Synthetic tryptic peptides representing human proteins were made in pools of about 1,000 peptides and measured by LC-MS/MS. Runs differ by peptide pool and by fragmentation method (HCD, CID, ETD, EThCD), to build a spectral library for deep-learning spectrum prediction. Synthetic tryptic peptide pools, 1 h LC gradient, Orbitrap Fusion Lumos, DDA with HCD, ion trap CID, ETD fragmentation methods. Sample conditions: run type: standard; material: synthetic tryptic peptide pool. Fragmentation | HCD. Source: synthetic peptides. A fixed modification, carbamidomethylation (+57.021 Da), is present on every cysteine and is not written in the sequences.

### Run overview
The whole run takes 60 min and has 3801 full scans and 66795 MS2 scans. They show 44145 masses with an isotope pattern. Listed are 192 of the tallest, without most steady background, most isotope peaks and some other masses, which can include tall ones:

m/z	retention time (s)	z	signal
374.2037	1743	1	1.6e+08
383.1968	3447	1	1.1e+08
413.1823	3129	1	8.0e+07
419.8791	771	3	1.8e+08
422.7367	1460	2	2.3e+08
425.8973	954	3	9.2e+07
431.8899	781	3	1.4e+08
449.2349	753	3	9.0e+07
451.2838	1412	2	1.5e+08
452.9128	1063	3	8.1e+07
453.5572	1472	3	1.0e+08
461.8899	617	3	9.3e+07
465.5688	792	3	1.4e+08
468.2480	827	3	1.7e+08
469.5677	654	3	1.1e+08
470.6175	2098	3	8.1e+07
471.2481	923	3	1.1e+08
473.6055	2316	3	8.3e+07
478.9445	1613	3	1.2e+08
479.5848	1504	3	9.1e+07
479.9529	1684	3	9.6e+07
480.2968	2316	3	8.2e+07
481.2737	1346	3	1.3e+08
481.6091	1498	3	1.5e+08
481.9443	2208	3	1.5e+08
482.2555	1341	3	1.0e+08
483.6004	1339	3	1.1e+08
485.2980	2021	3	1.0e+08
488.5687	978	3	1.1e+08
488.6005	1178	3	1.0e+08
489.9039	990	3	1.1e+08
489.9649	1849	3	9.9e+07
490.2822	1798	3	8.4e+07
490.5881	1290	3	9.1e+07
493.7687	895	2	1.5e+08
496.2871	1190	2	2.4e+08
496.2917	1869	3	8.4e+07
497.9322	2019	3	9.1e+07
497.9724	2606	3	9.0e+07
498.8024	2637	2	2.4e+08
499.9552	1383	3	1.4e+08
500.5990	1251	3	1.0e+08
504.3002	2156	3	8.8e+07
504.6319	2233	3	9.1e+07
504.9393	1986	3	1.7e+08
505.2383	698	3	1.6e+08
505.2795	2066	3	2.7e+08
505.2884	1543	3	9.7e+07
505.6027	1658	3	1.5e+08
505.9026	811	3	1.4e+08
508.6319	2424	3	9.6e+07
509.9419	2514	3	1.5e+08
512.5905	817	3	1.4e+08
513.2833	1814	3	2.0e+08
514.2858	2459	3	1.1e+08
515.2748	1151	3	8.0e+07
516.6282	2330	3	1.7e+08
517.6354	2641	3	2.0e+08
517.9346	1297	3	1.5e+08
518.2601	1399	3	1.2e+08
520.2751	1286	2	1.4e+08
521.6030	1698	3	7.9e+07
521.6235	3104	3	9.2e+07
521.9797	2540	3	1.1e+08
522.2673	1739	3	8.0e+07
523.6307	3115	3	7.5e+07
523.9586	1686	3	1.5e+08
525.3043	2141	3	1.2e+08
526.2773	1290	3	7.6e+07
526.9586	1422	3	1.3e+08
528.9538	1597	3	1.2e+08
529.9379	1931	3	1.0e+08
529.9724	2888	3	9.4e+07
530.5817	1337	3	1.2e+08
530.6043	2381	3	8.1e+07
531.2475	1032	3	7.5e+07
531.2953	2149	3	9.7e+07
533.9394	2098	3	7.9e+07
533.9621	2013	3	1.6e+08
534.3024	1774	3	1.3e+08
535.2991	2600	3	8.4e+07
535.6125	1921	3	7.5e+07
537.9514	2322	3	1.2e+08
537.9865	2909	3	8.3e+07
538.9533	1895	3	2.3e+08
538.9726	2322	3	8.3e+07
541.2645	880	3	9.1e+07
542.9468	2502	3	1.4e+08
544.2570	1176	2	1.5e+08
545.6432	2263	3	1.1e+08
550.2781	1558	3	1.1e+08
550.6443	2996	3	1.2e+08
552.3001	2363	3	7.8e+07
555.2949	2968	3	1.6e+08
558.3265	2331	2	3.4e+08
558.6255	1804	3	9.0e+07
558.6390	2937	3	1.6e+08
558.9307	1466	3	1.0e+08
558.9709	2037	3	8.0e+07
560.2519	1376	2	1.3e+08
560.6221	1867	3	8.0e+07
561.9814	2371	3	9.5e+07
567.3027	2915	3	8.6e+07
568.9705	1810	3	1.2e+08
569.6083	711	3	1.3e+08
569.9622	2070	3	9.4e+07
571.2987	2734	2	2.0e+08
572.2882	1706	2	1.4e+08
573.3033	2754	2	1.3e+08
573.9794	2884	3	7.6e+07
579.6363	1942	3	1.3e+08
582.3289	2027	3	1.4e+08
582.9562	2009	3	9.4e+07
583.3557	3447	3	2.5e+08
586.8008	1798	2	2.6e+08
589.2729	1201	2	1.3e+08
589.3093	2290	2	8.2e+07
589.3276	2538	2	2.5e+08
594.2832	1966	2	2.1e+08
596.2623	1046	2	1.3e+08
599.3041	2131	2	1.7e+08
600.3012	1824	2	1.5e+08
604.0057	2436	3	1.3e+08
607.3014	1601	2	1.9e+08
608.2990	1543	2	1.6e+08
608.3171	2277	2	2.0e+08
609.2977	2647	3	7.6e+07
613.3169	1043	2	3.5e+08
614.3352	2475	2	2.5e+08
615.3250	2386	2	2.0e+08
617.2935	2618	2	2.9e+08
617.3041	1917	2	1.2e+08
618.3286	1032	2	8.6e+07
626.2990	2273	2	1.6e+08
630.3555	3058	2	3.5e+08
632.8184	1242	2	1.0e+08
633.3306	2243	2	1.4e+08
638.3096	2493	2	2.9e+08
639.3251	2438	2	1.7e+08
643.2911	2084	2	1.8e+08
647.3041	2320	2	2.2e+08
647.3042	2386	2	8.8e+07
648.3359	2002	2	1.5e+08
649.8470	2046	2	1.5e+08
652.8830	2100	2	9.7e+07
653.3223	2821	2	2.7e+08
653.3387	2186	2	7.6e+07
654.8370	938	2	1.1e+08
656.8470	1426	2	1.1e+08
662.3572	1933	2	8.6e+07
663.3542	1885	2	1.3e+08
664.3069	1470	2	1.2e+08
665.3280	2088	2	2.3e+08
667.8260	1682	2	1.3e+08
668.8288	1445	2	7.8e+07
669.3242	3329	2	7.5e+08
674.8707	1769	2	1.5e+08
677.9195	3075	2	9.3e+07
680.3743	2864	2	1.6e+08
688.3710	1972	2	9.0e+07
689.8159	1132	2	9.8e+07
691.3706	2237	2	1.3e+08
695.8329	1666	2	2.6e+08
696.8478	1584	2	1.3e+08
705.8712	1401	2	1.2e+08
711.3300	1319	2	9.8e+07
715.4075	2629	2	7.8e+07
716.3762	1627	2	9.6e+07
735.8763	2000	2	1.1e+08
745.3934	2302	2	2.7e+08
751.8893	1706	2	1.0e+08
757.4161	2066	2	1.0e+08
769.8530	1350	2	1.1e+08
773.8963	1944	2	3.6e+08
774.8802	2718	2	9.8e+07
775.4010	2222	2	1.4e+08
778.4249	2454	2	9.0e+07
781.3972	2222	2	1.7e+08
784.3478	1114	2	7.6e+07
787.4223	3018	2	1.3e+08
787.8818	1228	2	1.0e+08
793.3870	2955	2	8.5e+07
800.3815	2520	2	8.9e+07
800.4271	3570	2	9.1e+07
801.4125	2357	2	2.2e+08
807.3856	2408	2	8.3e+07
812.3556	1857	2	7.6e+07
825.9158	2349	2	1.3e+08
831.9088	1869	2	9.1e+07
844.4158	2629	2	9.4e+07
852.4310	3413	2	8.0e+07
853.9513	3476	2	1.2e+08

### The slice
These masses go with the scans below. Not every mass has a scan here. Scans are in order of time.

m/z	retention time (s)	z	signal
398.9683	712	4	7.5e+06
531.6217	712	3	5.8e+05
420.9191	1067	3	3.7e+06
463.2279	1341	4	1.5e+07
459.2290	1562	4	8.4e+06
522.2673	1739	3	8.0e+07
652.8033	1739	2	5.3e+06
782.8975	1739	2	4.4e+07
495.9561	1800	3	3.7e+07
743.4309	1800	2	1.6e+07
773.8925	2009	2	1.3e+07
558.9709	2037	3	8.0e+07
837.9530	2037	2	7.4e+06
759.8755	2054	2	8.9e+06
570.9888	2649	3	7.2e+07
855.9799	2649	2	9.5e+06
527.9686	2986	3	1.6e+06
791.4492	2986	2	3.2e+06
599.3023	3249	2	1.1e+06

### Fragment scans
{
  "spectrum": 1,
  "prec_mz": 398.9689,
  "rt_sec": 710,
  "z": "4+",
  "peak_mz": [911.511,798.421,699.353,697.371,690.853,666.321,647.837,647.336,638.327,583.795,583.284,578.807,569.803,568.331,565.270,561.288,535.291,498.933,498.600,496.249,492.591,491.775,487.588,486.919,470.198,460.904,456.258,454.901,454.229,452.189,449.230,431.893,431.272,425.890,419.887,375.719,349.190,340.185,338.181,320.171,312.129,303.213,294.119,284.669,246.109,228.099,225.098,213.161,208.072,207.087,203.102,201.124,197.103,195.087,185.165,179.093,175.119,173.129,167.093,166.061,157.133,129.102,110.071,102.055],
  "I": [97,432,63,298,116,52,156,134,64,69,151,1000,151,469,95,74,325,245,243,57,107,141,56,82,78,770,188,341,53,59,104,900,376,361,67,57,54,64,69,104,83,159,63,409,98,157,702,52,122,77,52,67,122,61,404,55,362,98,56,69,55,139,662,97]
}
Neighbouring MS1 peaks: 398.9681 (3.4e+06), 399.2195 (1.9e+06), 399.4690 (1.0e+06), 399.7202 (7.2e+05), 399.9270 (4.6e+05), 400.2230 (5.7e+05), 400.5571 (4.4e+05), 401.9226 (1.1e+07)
Fragment assignments: 102.055 -> imm. E, 110.071 -> imm. H, 173.129 -> internal-LS-CO, 175.119 -> y1, 185.165 -> a2, 197.103 -> internal-SH-CO, 201.124 -> internal-LS, 207.087 -> internal-SH-H2O, 213.161 -> b2, 225.098 -> internal-SH, 228.099 -> internal-SSA-H2O, 246.109 -> internal-SSA, 284.669 -> y4++, 294.119 -> internal-SHS-H2O, 303.213 -> y2, 312.129 -> internal-SHS, 320.171 -> internal-LSH-H2O, 338.181 -> internal-LSH, 340.185 -> y5-H2O++, 349.190 -> y5++, 431.272 -> y3, 431.893 -> y11+++, 456.258 -> y7++, 460.904 -> y12+++, 491.775 -> y8++, 498.600 -> y13+++, 498.933 -> y13+++ iso1, 535.291 -> y9++, 568.331 -> y4, 569.803 -> y10-H2O++, 578.807 -> y10++, 638.327 -> y11-H2O++, 647.336 -> y11++, 647.837 -> y11++ iso1, 690.853 -> y12++, 697.371 -> y5, 798.421 -> y6, 911.511 -> y7
Best match: VLSHSSALTEHQKR
Confidence: firm, 99%

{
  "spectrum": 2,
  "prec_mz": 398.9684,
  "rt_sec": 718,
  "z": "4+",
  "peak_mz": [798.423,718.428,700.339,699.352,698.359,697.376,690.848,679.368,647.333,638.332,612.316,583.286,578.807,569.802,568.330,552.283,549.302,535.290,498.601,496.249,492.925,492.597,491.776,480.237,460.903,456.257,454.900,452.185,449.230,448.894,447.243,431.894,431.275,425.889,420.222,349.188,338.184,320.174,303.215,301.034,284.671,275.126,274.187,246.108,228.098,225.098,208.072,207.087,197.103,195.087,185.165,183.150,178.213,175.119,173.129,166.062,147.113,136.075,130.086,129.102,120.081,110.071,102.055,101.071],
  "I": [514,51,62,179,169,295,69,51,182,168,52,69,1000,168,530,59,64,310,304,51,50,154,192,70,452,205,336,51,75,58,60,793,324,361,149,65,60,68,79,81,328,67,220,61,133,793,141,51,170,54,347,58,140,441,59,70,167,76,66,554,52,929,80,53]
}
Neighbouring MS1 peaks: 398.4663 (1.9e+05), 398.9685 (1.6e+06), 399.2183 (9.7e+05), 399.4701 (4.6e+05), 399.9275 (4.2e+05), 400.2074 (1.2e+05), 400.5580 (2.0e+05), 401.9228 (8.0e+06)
The same precursor as scan 1 and at about the same time. Recurring here: scan 1's y8++, y9++, y10++, y11++, y11+++, y12++, y12+++ and y13+++.
Fragment assignments: 101.071 -> imm. Q, 102.055 -> imm. E, 110.071 -> imm. H, 175.119 -> y1, 185.165 -> a2, 197.103 -> internal-SH-CO, 207.087 -> internal-SH-H2O, 225.098 -> internal-SH, 228.098 -> internal-SSA-H2O, 246.108 -> internal-SSA, 284.671 -> y4++, 303.215 -> y2, 320.174 -> internal-LSH-H2O, 338.184 -> internal-LSH, 349.188 -> y5++, 431.275 -> y3, 431.894 -> y11+++, 447.243 -> y7-H2O++, 456.257 -> y7++, 460.903 -> y12+++, 491.776 -> y8++, 498.601 -> y13+++, 535.290 -> y9++, 568.330 -> y4, 569.802 -> y10-H2O++, 578.807 -> y10++, 638.332 -> y11-H2O++, 647.333 -> y11++, 679.368 -> y5-H2O, 690.848 -> y12++, 697.376 -> y5, 798.423 -> y6
Best match: VLSHSSALTEHQKR
Confidence: firm, 99%

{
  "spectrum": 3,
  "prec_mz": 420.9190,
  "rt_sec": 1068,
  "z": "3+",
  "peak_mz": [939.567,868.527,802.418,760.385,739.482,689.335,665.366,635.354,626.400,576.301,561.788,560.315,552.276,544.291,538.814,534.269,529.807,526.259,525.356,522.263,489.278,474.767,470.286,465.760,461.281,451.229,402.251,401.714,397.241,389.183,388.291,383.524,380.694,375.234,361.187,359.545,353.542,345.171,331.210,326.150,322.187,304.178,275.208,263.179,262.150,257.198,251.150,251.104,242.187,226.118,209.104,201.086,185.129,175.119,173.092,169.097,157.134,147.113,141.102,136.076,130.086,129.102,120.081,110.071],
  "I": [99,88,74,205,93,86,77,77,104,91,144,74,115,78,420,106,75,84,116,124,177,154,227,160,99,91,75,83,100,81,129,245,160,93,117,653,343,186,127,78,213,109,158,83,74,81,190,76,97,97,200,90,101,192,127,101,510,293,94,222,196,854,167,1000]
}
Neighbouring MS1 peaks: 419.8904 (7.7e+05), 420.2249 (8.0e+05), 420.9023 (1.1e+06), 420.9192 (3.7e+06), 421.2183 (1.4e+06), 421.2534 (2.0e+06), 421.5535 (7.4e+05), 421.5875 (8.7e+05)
Fragment assignments: 110.071 -> imm. H, 129.102 -> y1-H2O, 130.086 -> y1-NH3, 147.113 -> y1, 157.134 -> a2, 185.129 -> b2, 257.198 -> y2-H2O, 263.179 -> y4++, 275.208 -> y2, 304.178 -> b3-H2O, 322.187 -> b3, 359.545 -> y9+++, 388.291 -> y3, 397.241 -> y10+++, 451.229 -> internal-LHAE, 461.281 -> y8-H2O++, 470.286 -> y8++, 522.263 -> b5, 525.356 -> y4, 529.807 -> y9-H2O++, 538.814 -> y9++, 626.400 -> y5, 635.354 -> b6, 739.482 -> y6, 868.527 -> y7, 939.567 -> y8
Best match: ALHAELTHLKK
Confidence: firm, 99%

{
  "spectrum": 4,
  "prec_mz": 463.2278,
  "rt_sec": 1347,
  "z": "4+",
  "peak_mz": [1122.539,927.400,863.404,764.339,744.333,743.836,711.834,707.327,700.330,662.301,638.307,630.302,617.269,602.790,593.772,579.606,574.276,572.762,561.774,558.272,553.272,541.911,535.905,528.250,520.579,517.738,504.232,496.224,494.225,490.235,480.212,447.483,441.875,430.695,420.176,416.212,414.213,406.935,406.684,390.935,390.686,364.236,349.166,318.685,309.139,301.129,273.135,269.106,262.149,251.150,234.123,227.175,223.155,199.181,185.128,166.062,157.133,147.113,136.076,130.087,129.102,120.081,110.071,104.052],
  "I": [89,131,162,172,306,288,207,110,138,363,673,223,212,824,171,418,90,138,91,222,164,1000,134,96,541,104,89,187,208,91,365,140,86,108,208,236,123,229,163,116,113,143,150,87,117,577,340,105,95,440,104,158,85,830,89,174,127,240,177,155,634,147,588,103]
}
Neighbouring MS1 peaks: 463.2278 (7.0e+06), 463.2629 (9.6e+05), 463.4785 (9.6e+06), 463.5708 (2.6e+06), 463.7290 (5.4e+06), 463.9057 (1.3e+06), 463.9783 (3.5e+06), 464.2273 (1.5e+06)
Fragment assignments: 104.052 -> imm. M, 110.071 -> imm. H, 120.081 -> imm. F, 129.102 -> y1-H2O, 130.087 -> y1-NH3, 136.076 -> imm. Y, 147.113 -> y1, 199.181 -> a2, 223.155 -> internal-LH-CO, 227.175 -> b2, 251.150 -> internal-LH, 269.106 -> internal-HM, 273.135 -> internal-HY-CO, 301.129 -> internal-HY, 309.139 -> y5++, 364.236 -> b3, 406.684 -> y12++++, 406.935 -> y12++++ iso1, 414.213 -> internal-LHY, 416.212 -> y4-CH4SO, 441.875 -> y10+++, 480.212 -> y4, 496.224 -> y11+++, 528.250 -> y8++, 541.911 -> y12+++, 553.272 -> y5-CH4SO, 561.774 -> y9-CH4SO++, 579.606 -> y13+++, 593.772 -> y9++, 617.269 -> y5, 630.302 -> y10-CH4SO++, 662.301 -> y10++, 711.834 -> y11-CH4SO++, 743.836 -> y11++, 744.333 -> y11++ iso1, 764.339 -> y6, 863.404 -> y7-CH4SO, 927.400 -> y7, 1122.539 -> y9-CH4SO
Best match: LLHYHMKYFHGM[Oxidation]EK
Confidence: firm, 99%

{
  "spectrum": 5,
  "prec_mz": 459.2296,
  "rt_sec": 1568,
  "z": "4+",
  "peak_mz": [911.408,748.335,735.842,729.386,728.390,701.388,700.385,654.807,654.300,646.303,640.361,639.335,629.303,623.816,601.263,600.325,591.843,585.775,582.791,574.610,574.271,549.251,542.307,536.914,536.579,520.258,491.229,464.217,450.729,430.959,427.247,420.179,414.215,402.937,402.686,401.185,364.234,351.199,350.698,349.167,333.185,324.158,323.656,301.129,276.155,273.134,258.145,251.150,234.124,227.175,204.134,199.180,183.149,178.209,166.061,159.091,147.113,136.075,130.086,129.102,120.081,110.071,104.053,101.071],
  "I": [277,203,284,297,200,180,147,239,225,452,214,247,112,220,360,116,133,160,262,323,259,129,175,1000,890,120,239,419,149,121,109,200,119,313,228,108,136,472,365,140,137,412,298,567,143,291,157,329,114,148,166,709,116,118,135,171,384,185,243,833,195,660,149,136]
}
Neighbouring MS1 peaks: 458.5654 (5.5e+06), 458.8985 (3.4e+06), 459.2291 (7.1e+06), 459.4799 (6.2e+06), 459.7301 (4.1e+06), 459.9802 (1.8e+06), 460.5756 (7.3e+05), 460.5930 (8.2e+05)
Against scan 4, the neutral mass is about 15.99 Da lighter. The peaks in common include that scan's b2, b3 and y1. Moved by the same mass, divided by the ion's charge: scan 4's y4 to 464.217, y7 to 911.408, y8++ to 520.258, y9++ to 585.775, y10++ to 654.300.
Fragment assignments: 104.053 -> imm. M, 110.071 -> imm. H, 120.081 -> imm. F, 129.102 -> y1-H2O, 130.086 -> y1-NH3, 136.075 -> imm. Y, 147.113 -> y1, 199.180 -> a2, 227.175 -> b2, 258.145 -> y2-H2O, 276.155 -> y2, 364.234 -> b3, 402.686 -> y12++++, 402.937 -> y12++++ iso1, 414.215 -> internal-LHY, 430.959 -> y13++++, 464.217 -> y4, 520.258 -> y8++, 536.579 -> y12+++, 536.914 -> y12+++ iso1, 574.271 -> y13+++, 574.610 -> y13+++ iso1, 585.775 -> y9++, 654.300 -> y10++, 654.807 -> y10++ iso1, 735.842 -> y11++, 911.408 -> y7
Best match: LLHYHMKYFHGMEK
Confidence: firm, 99%

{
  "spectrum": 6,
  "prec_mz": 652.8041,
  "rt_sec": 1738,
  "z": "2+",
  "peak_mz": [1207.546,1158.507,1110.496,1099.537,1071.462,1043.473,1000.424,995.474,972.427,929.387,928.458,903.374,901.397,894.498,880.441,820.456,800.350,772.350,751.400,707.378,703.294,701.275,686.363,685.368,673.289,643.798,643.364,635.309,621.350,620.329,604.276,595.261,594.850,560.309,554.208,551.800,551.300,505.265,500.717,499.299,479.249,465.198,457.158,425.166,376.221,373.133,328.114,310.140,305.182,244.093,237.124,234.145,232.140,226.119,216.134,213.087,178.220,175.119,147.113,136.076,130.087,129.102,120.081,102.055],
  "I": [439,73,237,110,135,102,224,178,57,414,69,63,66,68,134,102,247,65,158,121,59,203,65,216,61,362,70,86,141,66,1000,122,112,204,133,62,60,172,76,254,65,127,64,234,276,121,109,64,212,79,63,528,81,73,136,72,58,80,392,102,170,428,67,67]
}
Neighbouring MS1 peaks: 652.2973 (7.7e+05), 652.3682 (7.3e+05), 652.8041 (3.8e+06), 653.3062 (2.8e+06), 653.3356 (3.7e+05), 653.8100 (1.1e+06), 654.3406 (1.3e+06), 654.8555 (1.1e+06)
Fragment assignments: 102.055 -> imm. E, 120.081 -> imm. F, 129.102 -> y1-H2O, 130.087 -> y1-NH3, 147.113 -> y1, 213.087 -> internal-PD, 216.134 -> y2-H2O, 234.145 -> y2, 305.182 -> y3, 310.140 -> b3, 328.114 -> internal-PDD, 376.221 -> y4, 425.166 -> b4, 457.158 -> internal-PDDE, 505.265 -> y5, 554.208 -> b5, 604.276 -> y11++, 643.798 -> p-H2O++, 673.289 -> a6, 701.275 -> b6, 703.294 -> internal-PDDEFV, 751.400 -> y7, 772.350 -> a7, 800.350 -> b7, 880.441 -> y8, 901.397 -> a8, 929.387 -> b8, 972.427 -> a9, 995.474 -> y9, 1000.424 -> b9, 1043.473 -> a10, 1071.462 -> b10, 1110.496 -> y10, 1158.507 -> b11, 1207.546 -> y11
Best match: PPDDEFVEAASK
Confidence: firm, 99%

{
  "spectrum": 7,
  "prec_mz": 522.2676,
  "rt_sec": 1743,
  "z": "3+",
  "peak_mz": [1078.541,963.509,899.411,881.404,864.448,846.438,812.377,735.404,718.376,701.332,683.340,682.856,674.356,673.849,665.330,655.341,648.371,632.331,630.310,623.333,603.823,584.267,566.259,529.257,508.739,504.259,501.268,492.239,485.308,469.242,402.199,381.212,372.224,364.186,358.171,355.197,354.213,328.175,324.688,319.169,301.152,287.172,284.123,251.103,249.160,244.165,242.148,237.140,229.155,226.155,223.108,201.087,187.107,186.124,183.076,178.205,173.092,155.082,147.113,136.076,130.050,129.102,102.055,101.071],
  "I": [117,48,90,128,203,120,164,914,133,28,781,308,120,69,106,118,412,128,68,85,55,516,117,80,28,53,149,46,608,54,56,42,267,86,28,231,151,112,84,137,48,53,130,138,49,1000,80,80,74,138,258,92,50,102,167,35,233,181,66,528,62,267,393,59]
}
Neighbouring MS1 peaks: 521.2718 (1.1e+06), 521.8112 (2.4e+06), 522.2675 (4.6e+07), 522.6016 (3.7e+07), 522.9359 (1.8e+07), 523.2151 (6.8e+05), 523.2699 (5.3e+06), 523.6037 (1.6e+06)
Fragment assignments: 101.071 -> imm. Q, 102.055 -> a1, 129.102 -> y1-H2O, 136.076 -> imm. Y, 147.113 -> y1, 173.092 -> a2, 183.076 -> b2-H2O, 186.124 -> internal-GK, 201.087 -> b2, 223.108 -> internal-SY-CO, 226.155 -> y2-H2O, 242.148 -> internal-LQ, 244.165 -> y2, 251.103 -> internal-SY, 284.123 -> b3-H2O, 287.172 -> internal-TGK, 301.152 -> internal-GKD, 324.688 -> y5++, 354.213 -> y3-H2O, 355.197 -> y3-NH3, 364.186 -> internal-SYL, 372.224 -> y3, 402.199 -> internal-TGKD, 469.242 -> b5-H2O, 485.308 -> y4, 492.239 -> internal-SYLQ, 584.267 -> b6-H2O, 603.823 -> y10++, 623.333 -> y11-H2O++, 632.331 -> y11++, 648.371 -> y5, 673.849 -> y12-H2O++, 682.856 -> y12++, 683.340 -> b7-H2O, 718.376 -> y13++, 735.404 -> y6, 812.377 -> b8-H2O, 846.438 -> y7-H2O, 864.448 -> y7, 899.411 -> b9-H2O, 963.509 -> y8, 1078.541 -> y9
Best match: EATGKDVESYLQPK
Confidence: firm, 99%

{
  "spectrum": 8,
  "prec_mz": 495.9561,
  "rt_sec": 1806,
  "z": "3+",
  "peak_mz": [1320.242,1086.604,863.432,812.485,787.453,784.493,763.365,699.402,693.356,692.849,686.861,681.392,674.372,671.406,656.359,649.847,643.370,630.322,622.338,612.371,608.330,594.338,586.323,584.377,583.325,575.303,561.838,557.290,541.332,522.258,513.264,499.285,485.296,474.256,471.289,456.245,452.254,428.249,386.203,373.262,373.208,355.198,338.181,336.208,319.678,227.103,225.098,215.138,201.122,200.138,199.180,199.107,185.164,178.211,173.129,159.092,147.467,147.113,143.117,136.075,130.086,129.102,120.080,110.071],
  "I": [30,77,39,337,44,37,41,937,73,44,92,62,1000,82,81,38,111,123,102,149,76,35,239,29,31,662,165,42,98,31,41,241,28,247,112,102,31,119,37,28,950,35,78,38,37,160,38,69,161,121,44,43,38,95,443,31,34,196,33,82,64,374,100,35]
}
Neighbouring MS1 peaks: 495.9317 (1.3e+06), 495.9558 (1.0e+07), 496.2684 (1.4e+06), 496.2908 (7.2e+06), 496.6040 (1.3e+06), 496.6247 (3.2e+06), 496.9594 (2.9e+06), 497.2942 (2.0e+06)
Fragment assignments: 129.102 -> y1-H2O, 130.086 -> y1-NH3, 147.113 -> y1, 173.129 -> a2, 199.107 -> internal-TP, 200.138 -> internal-AK, 201.122 -> b2, 227.103 -> internal-PE, 355.198 -> y3-H2O, 373.208 -> y3, 386.203 -> internal-AKAD, 428.249 -> internal-KADL, 456.245 -> y4-H2O, 471.289 -> b5, 474.256 -> y4, 499.285 -> y9-H2O++, 557.290 -> y5-H2O, 575.303 -> y5, 586.323 -> b6, 643.370 -> y12++, 656.359 -> y6-H2O, 671.406 -> a7, 674.372 -> y6, 681.392 -> b7-H2O, 699.402 -> b7, 784.493 -> a8, 787.453 -> y7, 812.485 -> b8, 1086.604 -> y10
Best match: SIAKADLIVTTPEK
Confidence: firm, 99%

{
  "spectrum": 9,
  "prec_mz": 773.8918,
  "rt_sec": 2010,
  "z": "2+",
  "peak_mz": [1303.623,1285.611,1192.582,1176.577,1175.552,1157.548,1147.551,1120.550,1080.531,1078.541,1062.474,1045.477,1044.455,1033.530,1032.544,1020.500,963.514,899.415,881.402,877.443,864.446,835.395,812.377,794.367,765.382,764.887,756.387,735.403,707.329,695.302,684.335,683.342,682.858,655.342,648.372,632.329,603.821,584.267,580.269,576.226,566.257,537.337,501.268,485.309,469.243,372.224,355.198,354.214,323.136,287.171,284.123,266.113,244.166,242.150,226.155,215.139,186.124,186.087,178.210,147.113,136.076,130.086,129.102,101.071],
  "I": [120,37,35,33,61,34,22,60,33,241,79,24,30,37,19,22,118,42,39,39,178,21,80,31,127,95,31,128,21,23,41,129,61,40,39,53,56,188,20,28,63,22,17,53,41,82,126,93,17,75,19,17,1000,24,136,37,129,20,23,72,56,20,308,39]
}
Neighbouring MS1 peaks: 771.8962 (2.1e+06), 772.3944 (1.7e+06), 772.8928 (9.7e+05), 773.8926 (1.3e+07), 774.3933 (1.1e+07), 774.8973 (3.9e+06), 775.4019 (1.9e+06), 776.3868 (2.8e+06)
Against scan 7, this peptide measures about 18.01 Da lighter. Recurring here: that scan's y5, y6, y7, y8, y9, y10++, y11++ and y12++.
Fragment assignments: 101.071 -> imm. Q, 129.102 -> y1-H2O, 130.086 -> y1-NH3, 136.076 -> imm. Y, 147.113 -> y1, 186.124 -> internal-GK, 226.155 -> y2-H2O, 242.150 -> internal-LQ, 244.166 -> y2, 266.113 -> b3-H2O, 284.123 -> b3, 287.171 -> internal-TGK, 323.136 -> b4-H2O, 354.214 -> y3-H2O, 355.198 -> y3-NH3, 372.224 -> y3, 469.243 -> b5, 485.309 -> y4, 566.257 -> b6-H2O, 584.267 -> b6, 603.821 -> y10++, 632.329 -> y11++, 648.372 -> y5, 655.342 -> a7, 682.858 -> y12++, 683.342 -> b7, 684.335 -> b7 iso1, 735.403 -> y6, 764.887 -> p-H2O++, 765.382 -> p-NH3++, 794.367 -> b8-H2O, 812.377 -> b8, 864.446 -> y7, 881.402 -> b9-H2O, 899.415 -> b9, 963.514 -> y8, 1044.455 -> b10-H2O, 1062.474 -> b10, 1078.541 -> y9, 1147.551 -> a11, 1157.548 -> b11-H2O, 1175.552 -> b11, 1285.611 -> b12-H2O, 1303.623 -> b12
Best match: E[Dehydrated]ATGKDVESYLQPK
Confidence: fair, 80%
Next best: EAT[Dehydrated]GKDVESYLQPK (speculative, 5%); none of these (speculative, 15%)

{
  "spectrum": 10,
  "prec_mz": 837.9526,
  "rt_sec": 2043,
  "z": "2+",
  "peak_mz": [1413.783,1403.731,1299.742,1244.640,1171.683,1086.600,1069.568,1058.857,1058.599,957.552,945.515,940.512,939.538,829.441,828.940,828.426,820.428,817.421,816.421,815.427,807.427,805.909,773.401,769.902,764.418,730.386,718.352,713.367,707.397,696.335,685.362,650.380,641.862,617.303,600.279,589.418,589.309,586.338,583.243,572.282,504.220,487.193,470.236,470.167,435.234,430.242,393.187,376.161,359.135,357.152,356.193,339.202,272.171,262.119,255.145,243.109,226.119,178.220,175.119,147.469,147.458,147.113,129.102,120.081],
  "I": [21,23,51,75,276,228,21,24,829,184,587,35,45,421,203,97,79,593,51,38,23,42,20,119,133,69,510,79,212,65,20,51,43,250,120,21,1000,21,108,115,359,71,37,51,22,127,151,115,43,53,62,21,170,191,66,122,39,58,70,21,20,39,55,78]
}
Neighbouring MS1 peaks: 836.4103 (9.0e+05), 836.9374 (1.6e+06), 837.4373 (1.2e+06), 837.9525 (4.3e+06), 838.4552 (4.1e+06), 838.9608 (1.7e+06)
Fragment assignments: 120.081 -> imm. F, 175.119 -> y1, 243.109 -> internal-NQ, 255.145 -> y2-NH3, 262.119 -> b2, 272.171 -> y2, 356.193 -> internal-NQI, 357.152 -> internal-NNQ, 359.135 -> b3-NH3, 376.161 -> b3, 435.234 -> y3, 470.236 -> internal-NNQI, 487.193 -> b4-NH3, 504.220 -> b4, 572.282 -> y5-NH3, 589.309 -> y5, 600.279 -> b5-NH3, 617.303 -> b5, 641.862 -> y11-NH3++, 650.380 -> y11++, 707.397 -> y12++, 713.367 -> b6-NH3, 718.352 -> y6, 730.386 -> b6, 764.418 -> y13++, 817.421 -> y7, 828.940 -> p-H2O++, 829.441 -> p-NH3++, 939.538 -> b8-H2O, 945.515 -> y8, 957.552 -> b8, 1058.599 -> y9, 1069.568 -> b9-NH3, 1086.600 -> b9, 1171.683 -> y10, 1299.742 -> y11, 1403.731 -> b12, 1413.783 -> y12
Best match: FNNQILKVEPGYPR
Confidence: firm, 99%

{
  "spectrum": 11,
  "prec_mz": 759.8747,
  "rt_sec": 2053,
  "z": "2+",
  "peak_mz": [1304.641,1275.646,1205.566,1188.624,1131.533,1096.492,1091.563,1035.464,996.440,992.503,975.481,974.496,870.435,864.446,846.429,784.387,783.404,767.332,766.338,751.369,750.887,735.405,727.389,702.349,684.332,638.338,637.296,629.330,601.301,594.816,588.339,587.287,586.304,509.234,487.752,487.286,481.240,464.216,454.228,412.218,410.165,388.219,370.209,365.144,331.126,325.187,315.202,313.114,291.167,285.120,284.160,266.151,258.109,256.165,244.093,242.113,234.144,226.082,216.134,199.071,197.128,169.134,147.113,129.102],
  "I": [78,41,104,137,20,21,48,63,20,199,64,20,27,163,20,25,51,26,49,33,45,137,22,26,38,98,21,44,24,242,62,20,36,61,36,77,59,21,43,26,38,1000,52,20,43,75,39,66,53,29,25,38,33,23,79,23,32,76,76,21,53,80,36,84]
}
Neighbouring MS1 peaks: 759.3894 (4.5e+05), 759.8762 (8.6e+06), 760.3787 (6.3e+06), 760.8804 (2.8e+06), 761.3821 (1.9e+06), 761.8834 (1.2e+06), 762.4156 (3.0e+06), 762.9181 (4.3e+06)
Fragment assignments: 129.102 -> y1-H2O, 147.113 -> y1, 169.134 -> internal-PV-CO, 197.128 -> internal-PV, 216.134 -> y2-H2O, 226.082 -> b2-H2O, 234.144 -> y2, 242.113 -> internal-PGS, 244.093 -> b2, 258.109 -> internal-QE, 266.151 -> internal-SPV-H2O, 284.160 -> internal-SPV, 291.167 -> y3, 313.114 -> b3-H2O, 325.187 -> internal-PVQ, 331.126 -> b3, 370.209 -> y4-H2O, 388.219 -> y4, 410.165 -> b4-H2O, 412.218 -> internal-SPVQ, 454.228 -> internal-PVQE, 487.286 -> y5, 487.752 -> y9-H2O++, 509.234 -> b5-H2O, 586.304 -> y11-NH3++, 588.339 -> y6, 594.816 -> y11++, 601.301 -> internal-PVQEF, 629.330 -> y12-H2O++, 637.296 -> b6-H2O, 638.338 -> y12++, 702.349 -> internal-PVQEFT, 735.405 -> y7, 751.369 -> p-NH3++, 766.338 -> b7-H2O, 767.332 -> b7-H2O iso1, 846.429 -> y8-H2O, 864.446 -> y8, 974.496 -> y9-H2O, 975.481 -> y9-NH3, 992.503 -> y9, 1091.563 -> y10, 1131.533 -> b10, 1188.624 -> y11, 1275.646 -> y12
Best match: ENSPVQEFTVPGSK
Confidence: firm, 99%

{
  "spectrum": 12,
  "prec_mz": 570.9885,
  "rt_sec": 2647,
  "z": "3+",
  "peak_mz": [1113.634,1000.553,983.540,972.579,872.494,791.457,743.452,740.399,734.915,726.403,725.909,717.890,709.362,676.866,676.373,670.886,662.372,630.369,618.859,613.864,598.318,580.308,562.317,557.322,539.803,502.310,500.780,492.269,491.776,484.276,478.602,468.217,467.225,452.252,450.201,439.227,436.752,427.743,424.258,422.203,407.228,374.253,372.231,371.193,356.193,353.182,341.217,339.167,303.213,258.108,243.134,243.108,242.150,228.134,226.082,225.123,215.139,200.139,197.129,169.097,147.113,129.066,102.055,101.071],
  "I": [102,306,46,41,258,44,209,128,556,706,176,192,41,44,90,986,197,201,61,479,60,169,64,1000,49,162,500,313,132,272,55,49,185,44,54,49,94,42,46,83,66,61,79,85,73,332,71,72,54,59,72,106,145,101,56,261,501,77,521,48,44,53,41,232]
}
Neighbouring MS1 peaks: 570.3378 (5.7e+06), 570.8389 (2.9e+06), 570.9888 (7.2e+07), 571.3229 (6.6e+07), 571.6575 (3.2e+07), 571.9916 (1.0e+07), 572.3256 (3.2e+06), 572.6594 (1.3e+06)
Fragment assignments: 101.071 -> imm. Q, 102.055 -> a1, 147.113 -> y1, 200.139 -> internal-NL-CO, 215.139 -> a2, 225.123 -> b2-H2O, 228.134 -> internal-NL, 242.150 -> internal-LQ, 243.108 -> internal-QN, 243.134 -> b2, 258.108 -> internal-QE, 303.213 -> y2, 341.217 -> internal-NLI, 353.182 -> b3-H2O, 356.193 -> internal-LQN, 371.193 -> b3, 372.231 -> y6++, 374.253 -> y3, 427.743 -> y7-H2O++, 436.752 -> y7++, 467.225 -> b4-H2O, 484.276 -> internal-LIQE, 491.776 -> y8-H2O++, 492.269 -> y8-NH3++, 500.780 -> y8++, 502.310 -> y4, 557.322 -> y9++, 580.308 -> b5-H2O, 598.318 -> b5, 613.864 -> y10++, 630.369 -> y5, 662.372 -> y11-NH3++, 670.886 -> y11++, 725.909 -> y12-H2O++, 734.915 -> y12++, 743.452 -> y6, 791.457 -> y13++, 872.494 -> y7, 1000.553 -> y8, 1113.634 -> y9
Best match: ELQNLIQELQQARK
Confidence: firm, 99%

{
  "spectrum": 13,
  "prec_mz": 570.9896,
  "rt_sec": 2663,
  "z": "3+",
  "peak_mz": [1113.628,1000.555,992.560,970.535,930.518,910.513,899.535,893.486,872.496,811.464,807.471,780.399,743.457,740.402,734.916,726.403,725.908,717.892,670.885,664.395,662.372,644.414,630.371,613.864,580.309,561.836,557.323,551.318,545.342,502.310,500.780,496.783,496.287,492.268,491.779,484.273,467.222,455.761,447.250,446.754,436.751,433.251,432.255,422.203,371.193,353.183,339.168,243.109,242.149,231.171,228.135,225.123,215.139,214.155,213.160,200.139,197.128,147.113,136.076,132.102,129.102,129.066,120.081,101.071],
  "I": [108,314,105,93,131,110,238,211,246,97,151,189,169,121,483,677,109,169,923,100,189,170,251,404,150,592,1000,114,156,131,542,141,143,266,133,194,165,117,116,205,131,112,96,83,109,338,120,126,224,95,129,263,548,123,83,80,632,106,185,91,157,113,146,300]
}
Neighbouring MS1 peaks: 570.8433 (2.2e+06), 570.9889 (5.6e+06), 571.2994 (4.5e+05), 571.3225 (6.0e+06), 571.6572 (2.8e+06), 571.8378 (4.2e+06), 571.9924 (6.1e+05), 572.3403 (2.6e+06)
Same precursor as scan 12 and at about the same time. Shared peaks include scan 12's y7++, y8, y8++, y9, y9++, y10++, y11++ and y12++.
Fragment assignments: 101.071 -> imm. Q, 129.102 -> y1-H2O, 147.113 -> y1, 200.139 -> internal-NL-CO, 214.155 -> internal-LQ-CO, 215.139 -> a2, 225.123 -> b2-H2O, 228.135 -> internal-NL, 242.149 -> internal-LQ, 243.109 -> internal-QN, 353.183 -> b3-H2O, 371.193 -> b3, 436.751 -> y7++, 467.222 -> b4-H2O, 484.273 -> internal-LIQE, 491.779 -> y8-H2O++, 492.268 -> y8-NH3++, 500.780 -> y8++, 502.310 -> y4, 557.323 -> y9++, 580.309 -> b5-H2O, 613.864 -> y10++, 630.371 -> y5, 662.372 -> y11-NH3++, 670.885 -> y11++, 725.908 -> y12-H2O++, 734.916 -> y12++, 743.457 -> y6, 872.496 -> y7, 1000.555 -> y8, 1113.628 -> y9
Best match: ELQNLIQELQQARK
Confidence: firm, 99%

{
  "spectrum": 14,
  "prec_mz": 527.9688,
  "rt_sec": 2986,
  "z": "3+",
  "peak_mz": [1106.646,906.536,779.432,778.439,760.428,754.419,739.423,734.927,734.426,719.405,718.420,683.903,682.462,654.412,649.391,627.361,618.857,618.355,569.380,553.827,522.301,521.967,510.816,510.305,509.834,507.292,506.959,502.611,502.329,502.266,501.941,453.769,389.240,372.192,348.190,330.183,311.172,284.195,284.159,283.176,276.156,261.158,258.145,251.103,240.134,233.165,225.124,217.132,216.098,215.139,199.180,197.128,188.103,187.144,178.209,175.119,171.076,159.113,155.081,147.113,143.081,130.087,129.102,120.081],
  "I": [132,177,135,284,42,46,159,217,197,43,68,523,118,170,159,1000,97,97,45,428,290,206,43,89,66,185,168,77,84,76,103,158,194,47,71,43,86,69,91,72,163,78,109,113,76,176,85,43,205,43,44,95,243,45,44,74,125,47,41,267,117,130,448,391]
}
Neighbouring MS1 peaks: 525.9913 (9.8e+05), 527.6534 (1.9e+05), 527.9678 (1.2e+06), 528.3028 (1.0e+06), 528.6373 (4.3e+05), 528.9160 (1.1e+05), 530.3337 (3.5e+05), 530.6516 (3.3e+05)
Fragment assignments: 120.081 -> imm. F, 129.102 -> y1-H2O, 130.087 -> y1-NH3, 147.113 -> y1, 187.144 -> internal-TL-CO, 188.103 -> a2, 197.128 -> internal-TL-H2O, 215.139 -> internal-TL, 216.098 -> b2, 233.165 -> internal-LF-CO, 258.145 -> y2-H2O, 261.158 -> internal-LF, 276.156 -> y2, 311.172 -> b3-H2O, 330.183 -> internal-LFS-H2O, 348.190 -> internal-LFS, 389.240 -> y3, 453.769 -> y7++, 502.329 -> y4, 521.967 -> p-H2O+++, 522.301 -> p-H2O+++ iso1, 553.827 -> y9++, 618.355 -> y10-H2O++, 618.857 -> y10-H2O++ iso1, 627.361 -> y10++, 649.391 -> y5, 683.903 -> y11++, 734.426 -> y12++, 734.927 -> y12++ iso1, 760.428 -> y6-H2O, 778.439 -> y6, 779.432 -> y6 iso1, 906.536 -> y7, 1106.646 -> y9
Best match: NTLFSIKEFILEK
Confidence: firm, 99%

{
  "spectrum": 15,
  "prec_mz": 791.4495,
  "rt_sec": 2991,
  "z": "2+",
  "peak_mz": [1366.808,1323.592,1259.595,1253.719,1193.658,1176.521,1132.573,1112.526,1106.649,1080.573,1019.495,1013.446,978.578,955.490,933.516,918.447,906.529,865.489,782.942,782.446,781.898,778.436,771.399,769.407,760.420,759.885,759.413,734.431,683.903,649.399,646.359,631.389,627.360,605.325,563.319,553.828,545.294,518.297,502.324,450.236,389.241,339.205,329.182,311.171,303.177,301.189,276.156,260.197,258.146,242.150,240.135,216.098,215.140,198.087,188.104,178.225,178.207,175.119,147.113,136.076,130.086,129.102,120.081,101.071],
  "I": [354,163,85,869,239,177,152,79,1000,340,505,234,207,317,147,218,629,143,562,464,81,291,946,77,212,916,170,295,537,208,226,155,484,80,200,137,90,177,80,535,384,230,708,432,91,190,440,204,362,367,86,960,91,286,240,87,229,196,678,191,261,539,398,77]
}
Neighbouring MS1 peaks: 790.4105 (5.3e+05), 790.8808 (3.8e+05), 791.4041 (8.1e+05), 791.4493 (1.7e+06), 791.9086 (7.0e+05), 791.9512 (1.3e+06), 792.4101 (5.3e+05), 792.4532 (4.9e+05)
The same neutral mass as scan 14, in a different charge state and at about the same time. Recurring here: that scan's y5, y6, y7, y9, y9++, y10++, y11++ and y12++.
Fragment assignments: 120.081 -> imm. F, 129.102 -> y1-H2O, 130.086 -> y1-NH3, 147.113 -> y1, 188.104 -> a2, 198.087 -> b2-H2O, 215.140 -> internal-TL, 216.098 -> b2, 258.146 -> y2-H2O, 276.156 -> y2, 301.189 -> a3, 311.171 -> b3-H2O, 329.182 -> b3, 389.241 -> y3, 502.324 -> y4, 518.297 -> internal-IKEF, 553.828 -> y9++, 627.360 -> y10++, 631.389 -> y5-H2O, 649.399 -> y5, 683.903 -> y11++, 734.431 -> y12++, 760.420 -> y6-H2O, 778.436 -> y6, 782.446 -> p-H2O++, 782.942 -> p-NH3++, 906.529 -> y7, 933.516 -> b8, 1080.573 -> b9, 1106.649 -> y9, 1193.658 -> b10, 1253.719 -> y10, 1366.808 -> y11
Best match: NTLFSIKEFILEK
Confidence: firm, 99%

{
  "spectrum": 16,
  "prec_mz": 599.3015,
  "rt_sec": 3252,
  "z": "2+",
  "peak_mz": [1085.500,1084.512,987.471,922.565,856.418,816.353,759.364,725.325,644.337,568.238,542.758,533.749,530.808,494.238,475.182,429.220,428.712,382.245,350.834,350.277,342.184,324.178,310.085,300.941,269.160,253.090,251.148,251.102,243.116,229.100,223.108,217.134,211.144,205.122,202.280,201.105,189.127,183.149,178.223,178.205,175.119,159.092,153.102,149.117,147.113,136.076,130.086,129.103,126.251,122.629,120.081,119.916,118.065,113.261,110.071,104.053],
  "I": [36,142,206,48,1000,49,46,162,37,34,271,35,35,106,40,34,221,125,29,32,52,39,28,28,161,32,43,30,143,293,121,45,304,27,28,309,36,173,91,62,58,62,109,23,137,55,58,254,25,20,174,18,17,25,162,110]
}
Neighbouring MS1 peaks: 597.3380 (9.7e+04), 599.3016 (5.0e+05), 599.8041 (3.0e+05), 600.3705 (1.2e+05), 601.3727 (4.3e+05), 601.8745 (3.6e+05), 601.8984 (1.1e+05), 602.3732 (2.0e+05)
Fragment assignments: 104.053 -> imm. M, 110.071 -> imm. H, 120.081 -> imm. F, 183.149 -> a2, 201.105 -> internal-PM-CO, 211.144 -> b2, 229.100 -> internal-PM, 251.148 -> y2-H2O, 269.160 -> y2, 324.178 -> b3-H2O, 342.184 -> b3, 382.245 -> y3, 428.712 -> y7++, 429.220 -> y7++ iso1, 475.182 -> internal-PDFD, 494.238 -> y8++, 533.749 -> b9++, 542.758 -> y9++, 644.337 -> y5, 725.325 -> internal-PDFDLH, 759.364 -> y6, 816.353 -> b7, 856.418 -> y7, 987.471 -> y8, 1084.512 -> y9, 1085.500 -> y9 iso1
Best match: IPMPDFDLHL
Confidence: firm, 99%

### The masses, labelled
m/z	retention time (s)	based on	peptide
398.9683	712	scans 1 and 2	VLSHSSALTEHQKR
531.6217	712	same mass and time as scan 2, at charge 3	VLSHSSALTEHQKR
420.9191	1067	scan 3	ALHAELTHLKK
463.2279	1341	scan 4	LLHYHMKYFHGM[Oxidation]EK
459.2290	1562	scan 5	LLHYHMKYFHGMEK
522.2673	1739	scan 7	EATGKDVESYLQPK
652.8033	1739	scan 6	PPDDEFVEAASK
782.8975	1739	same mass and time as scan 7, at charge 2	EATGKDVESYLQPK
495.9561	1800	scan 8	SIAKADLIVTTPEK
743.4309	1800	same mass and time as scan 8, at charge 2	SIAKADLIVTTPEK
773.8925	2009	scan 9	E[Dehydrated]ATGKDVESYLQPK (site uncertain)
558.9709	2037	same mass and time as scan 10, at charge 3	FNNQILKVEPGYPR
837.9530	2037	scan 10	FNNQILKVEPGYPR
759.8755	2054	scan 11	ENSPVQEFTVPGSK
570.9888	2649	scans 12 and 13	ELQNLIQELQQARK
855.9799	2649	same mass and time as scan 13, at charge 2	ELQNLIQELQQARK
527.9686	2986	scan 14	NTLFSIKEFILEK
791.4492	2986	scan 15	NTLFSIKEFILEK
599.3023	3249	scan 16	IPMPDFDLHL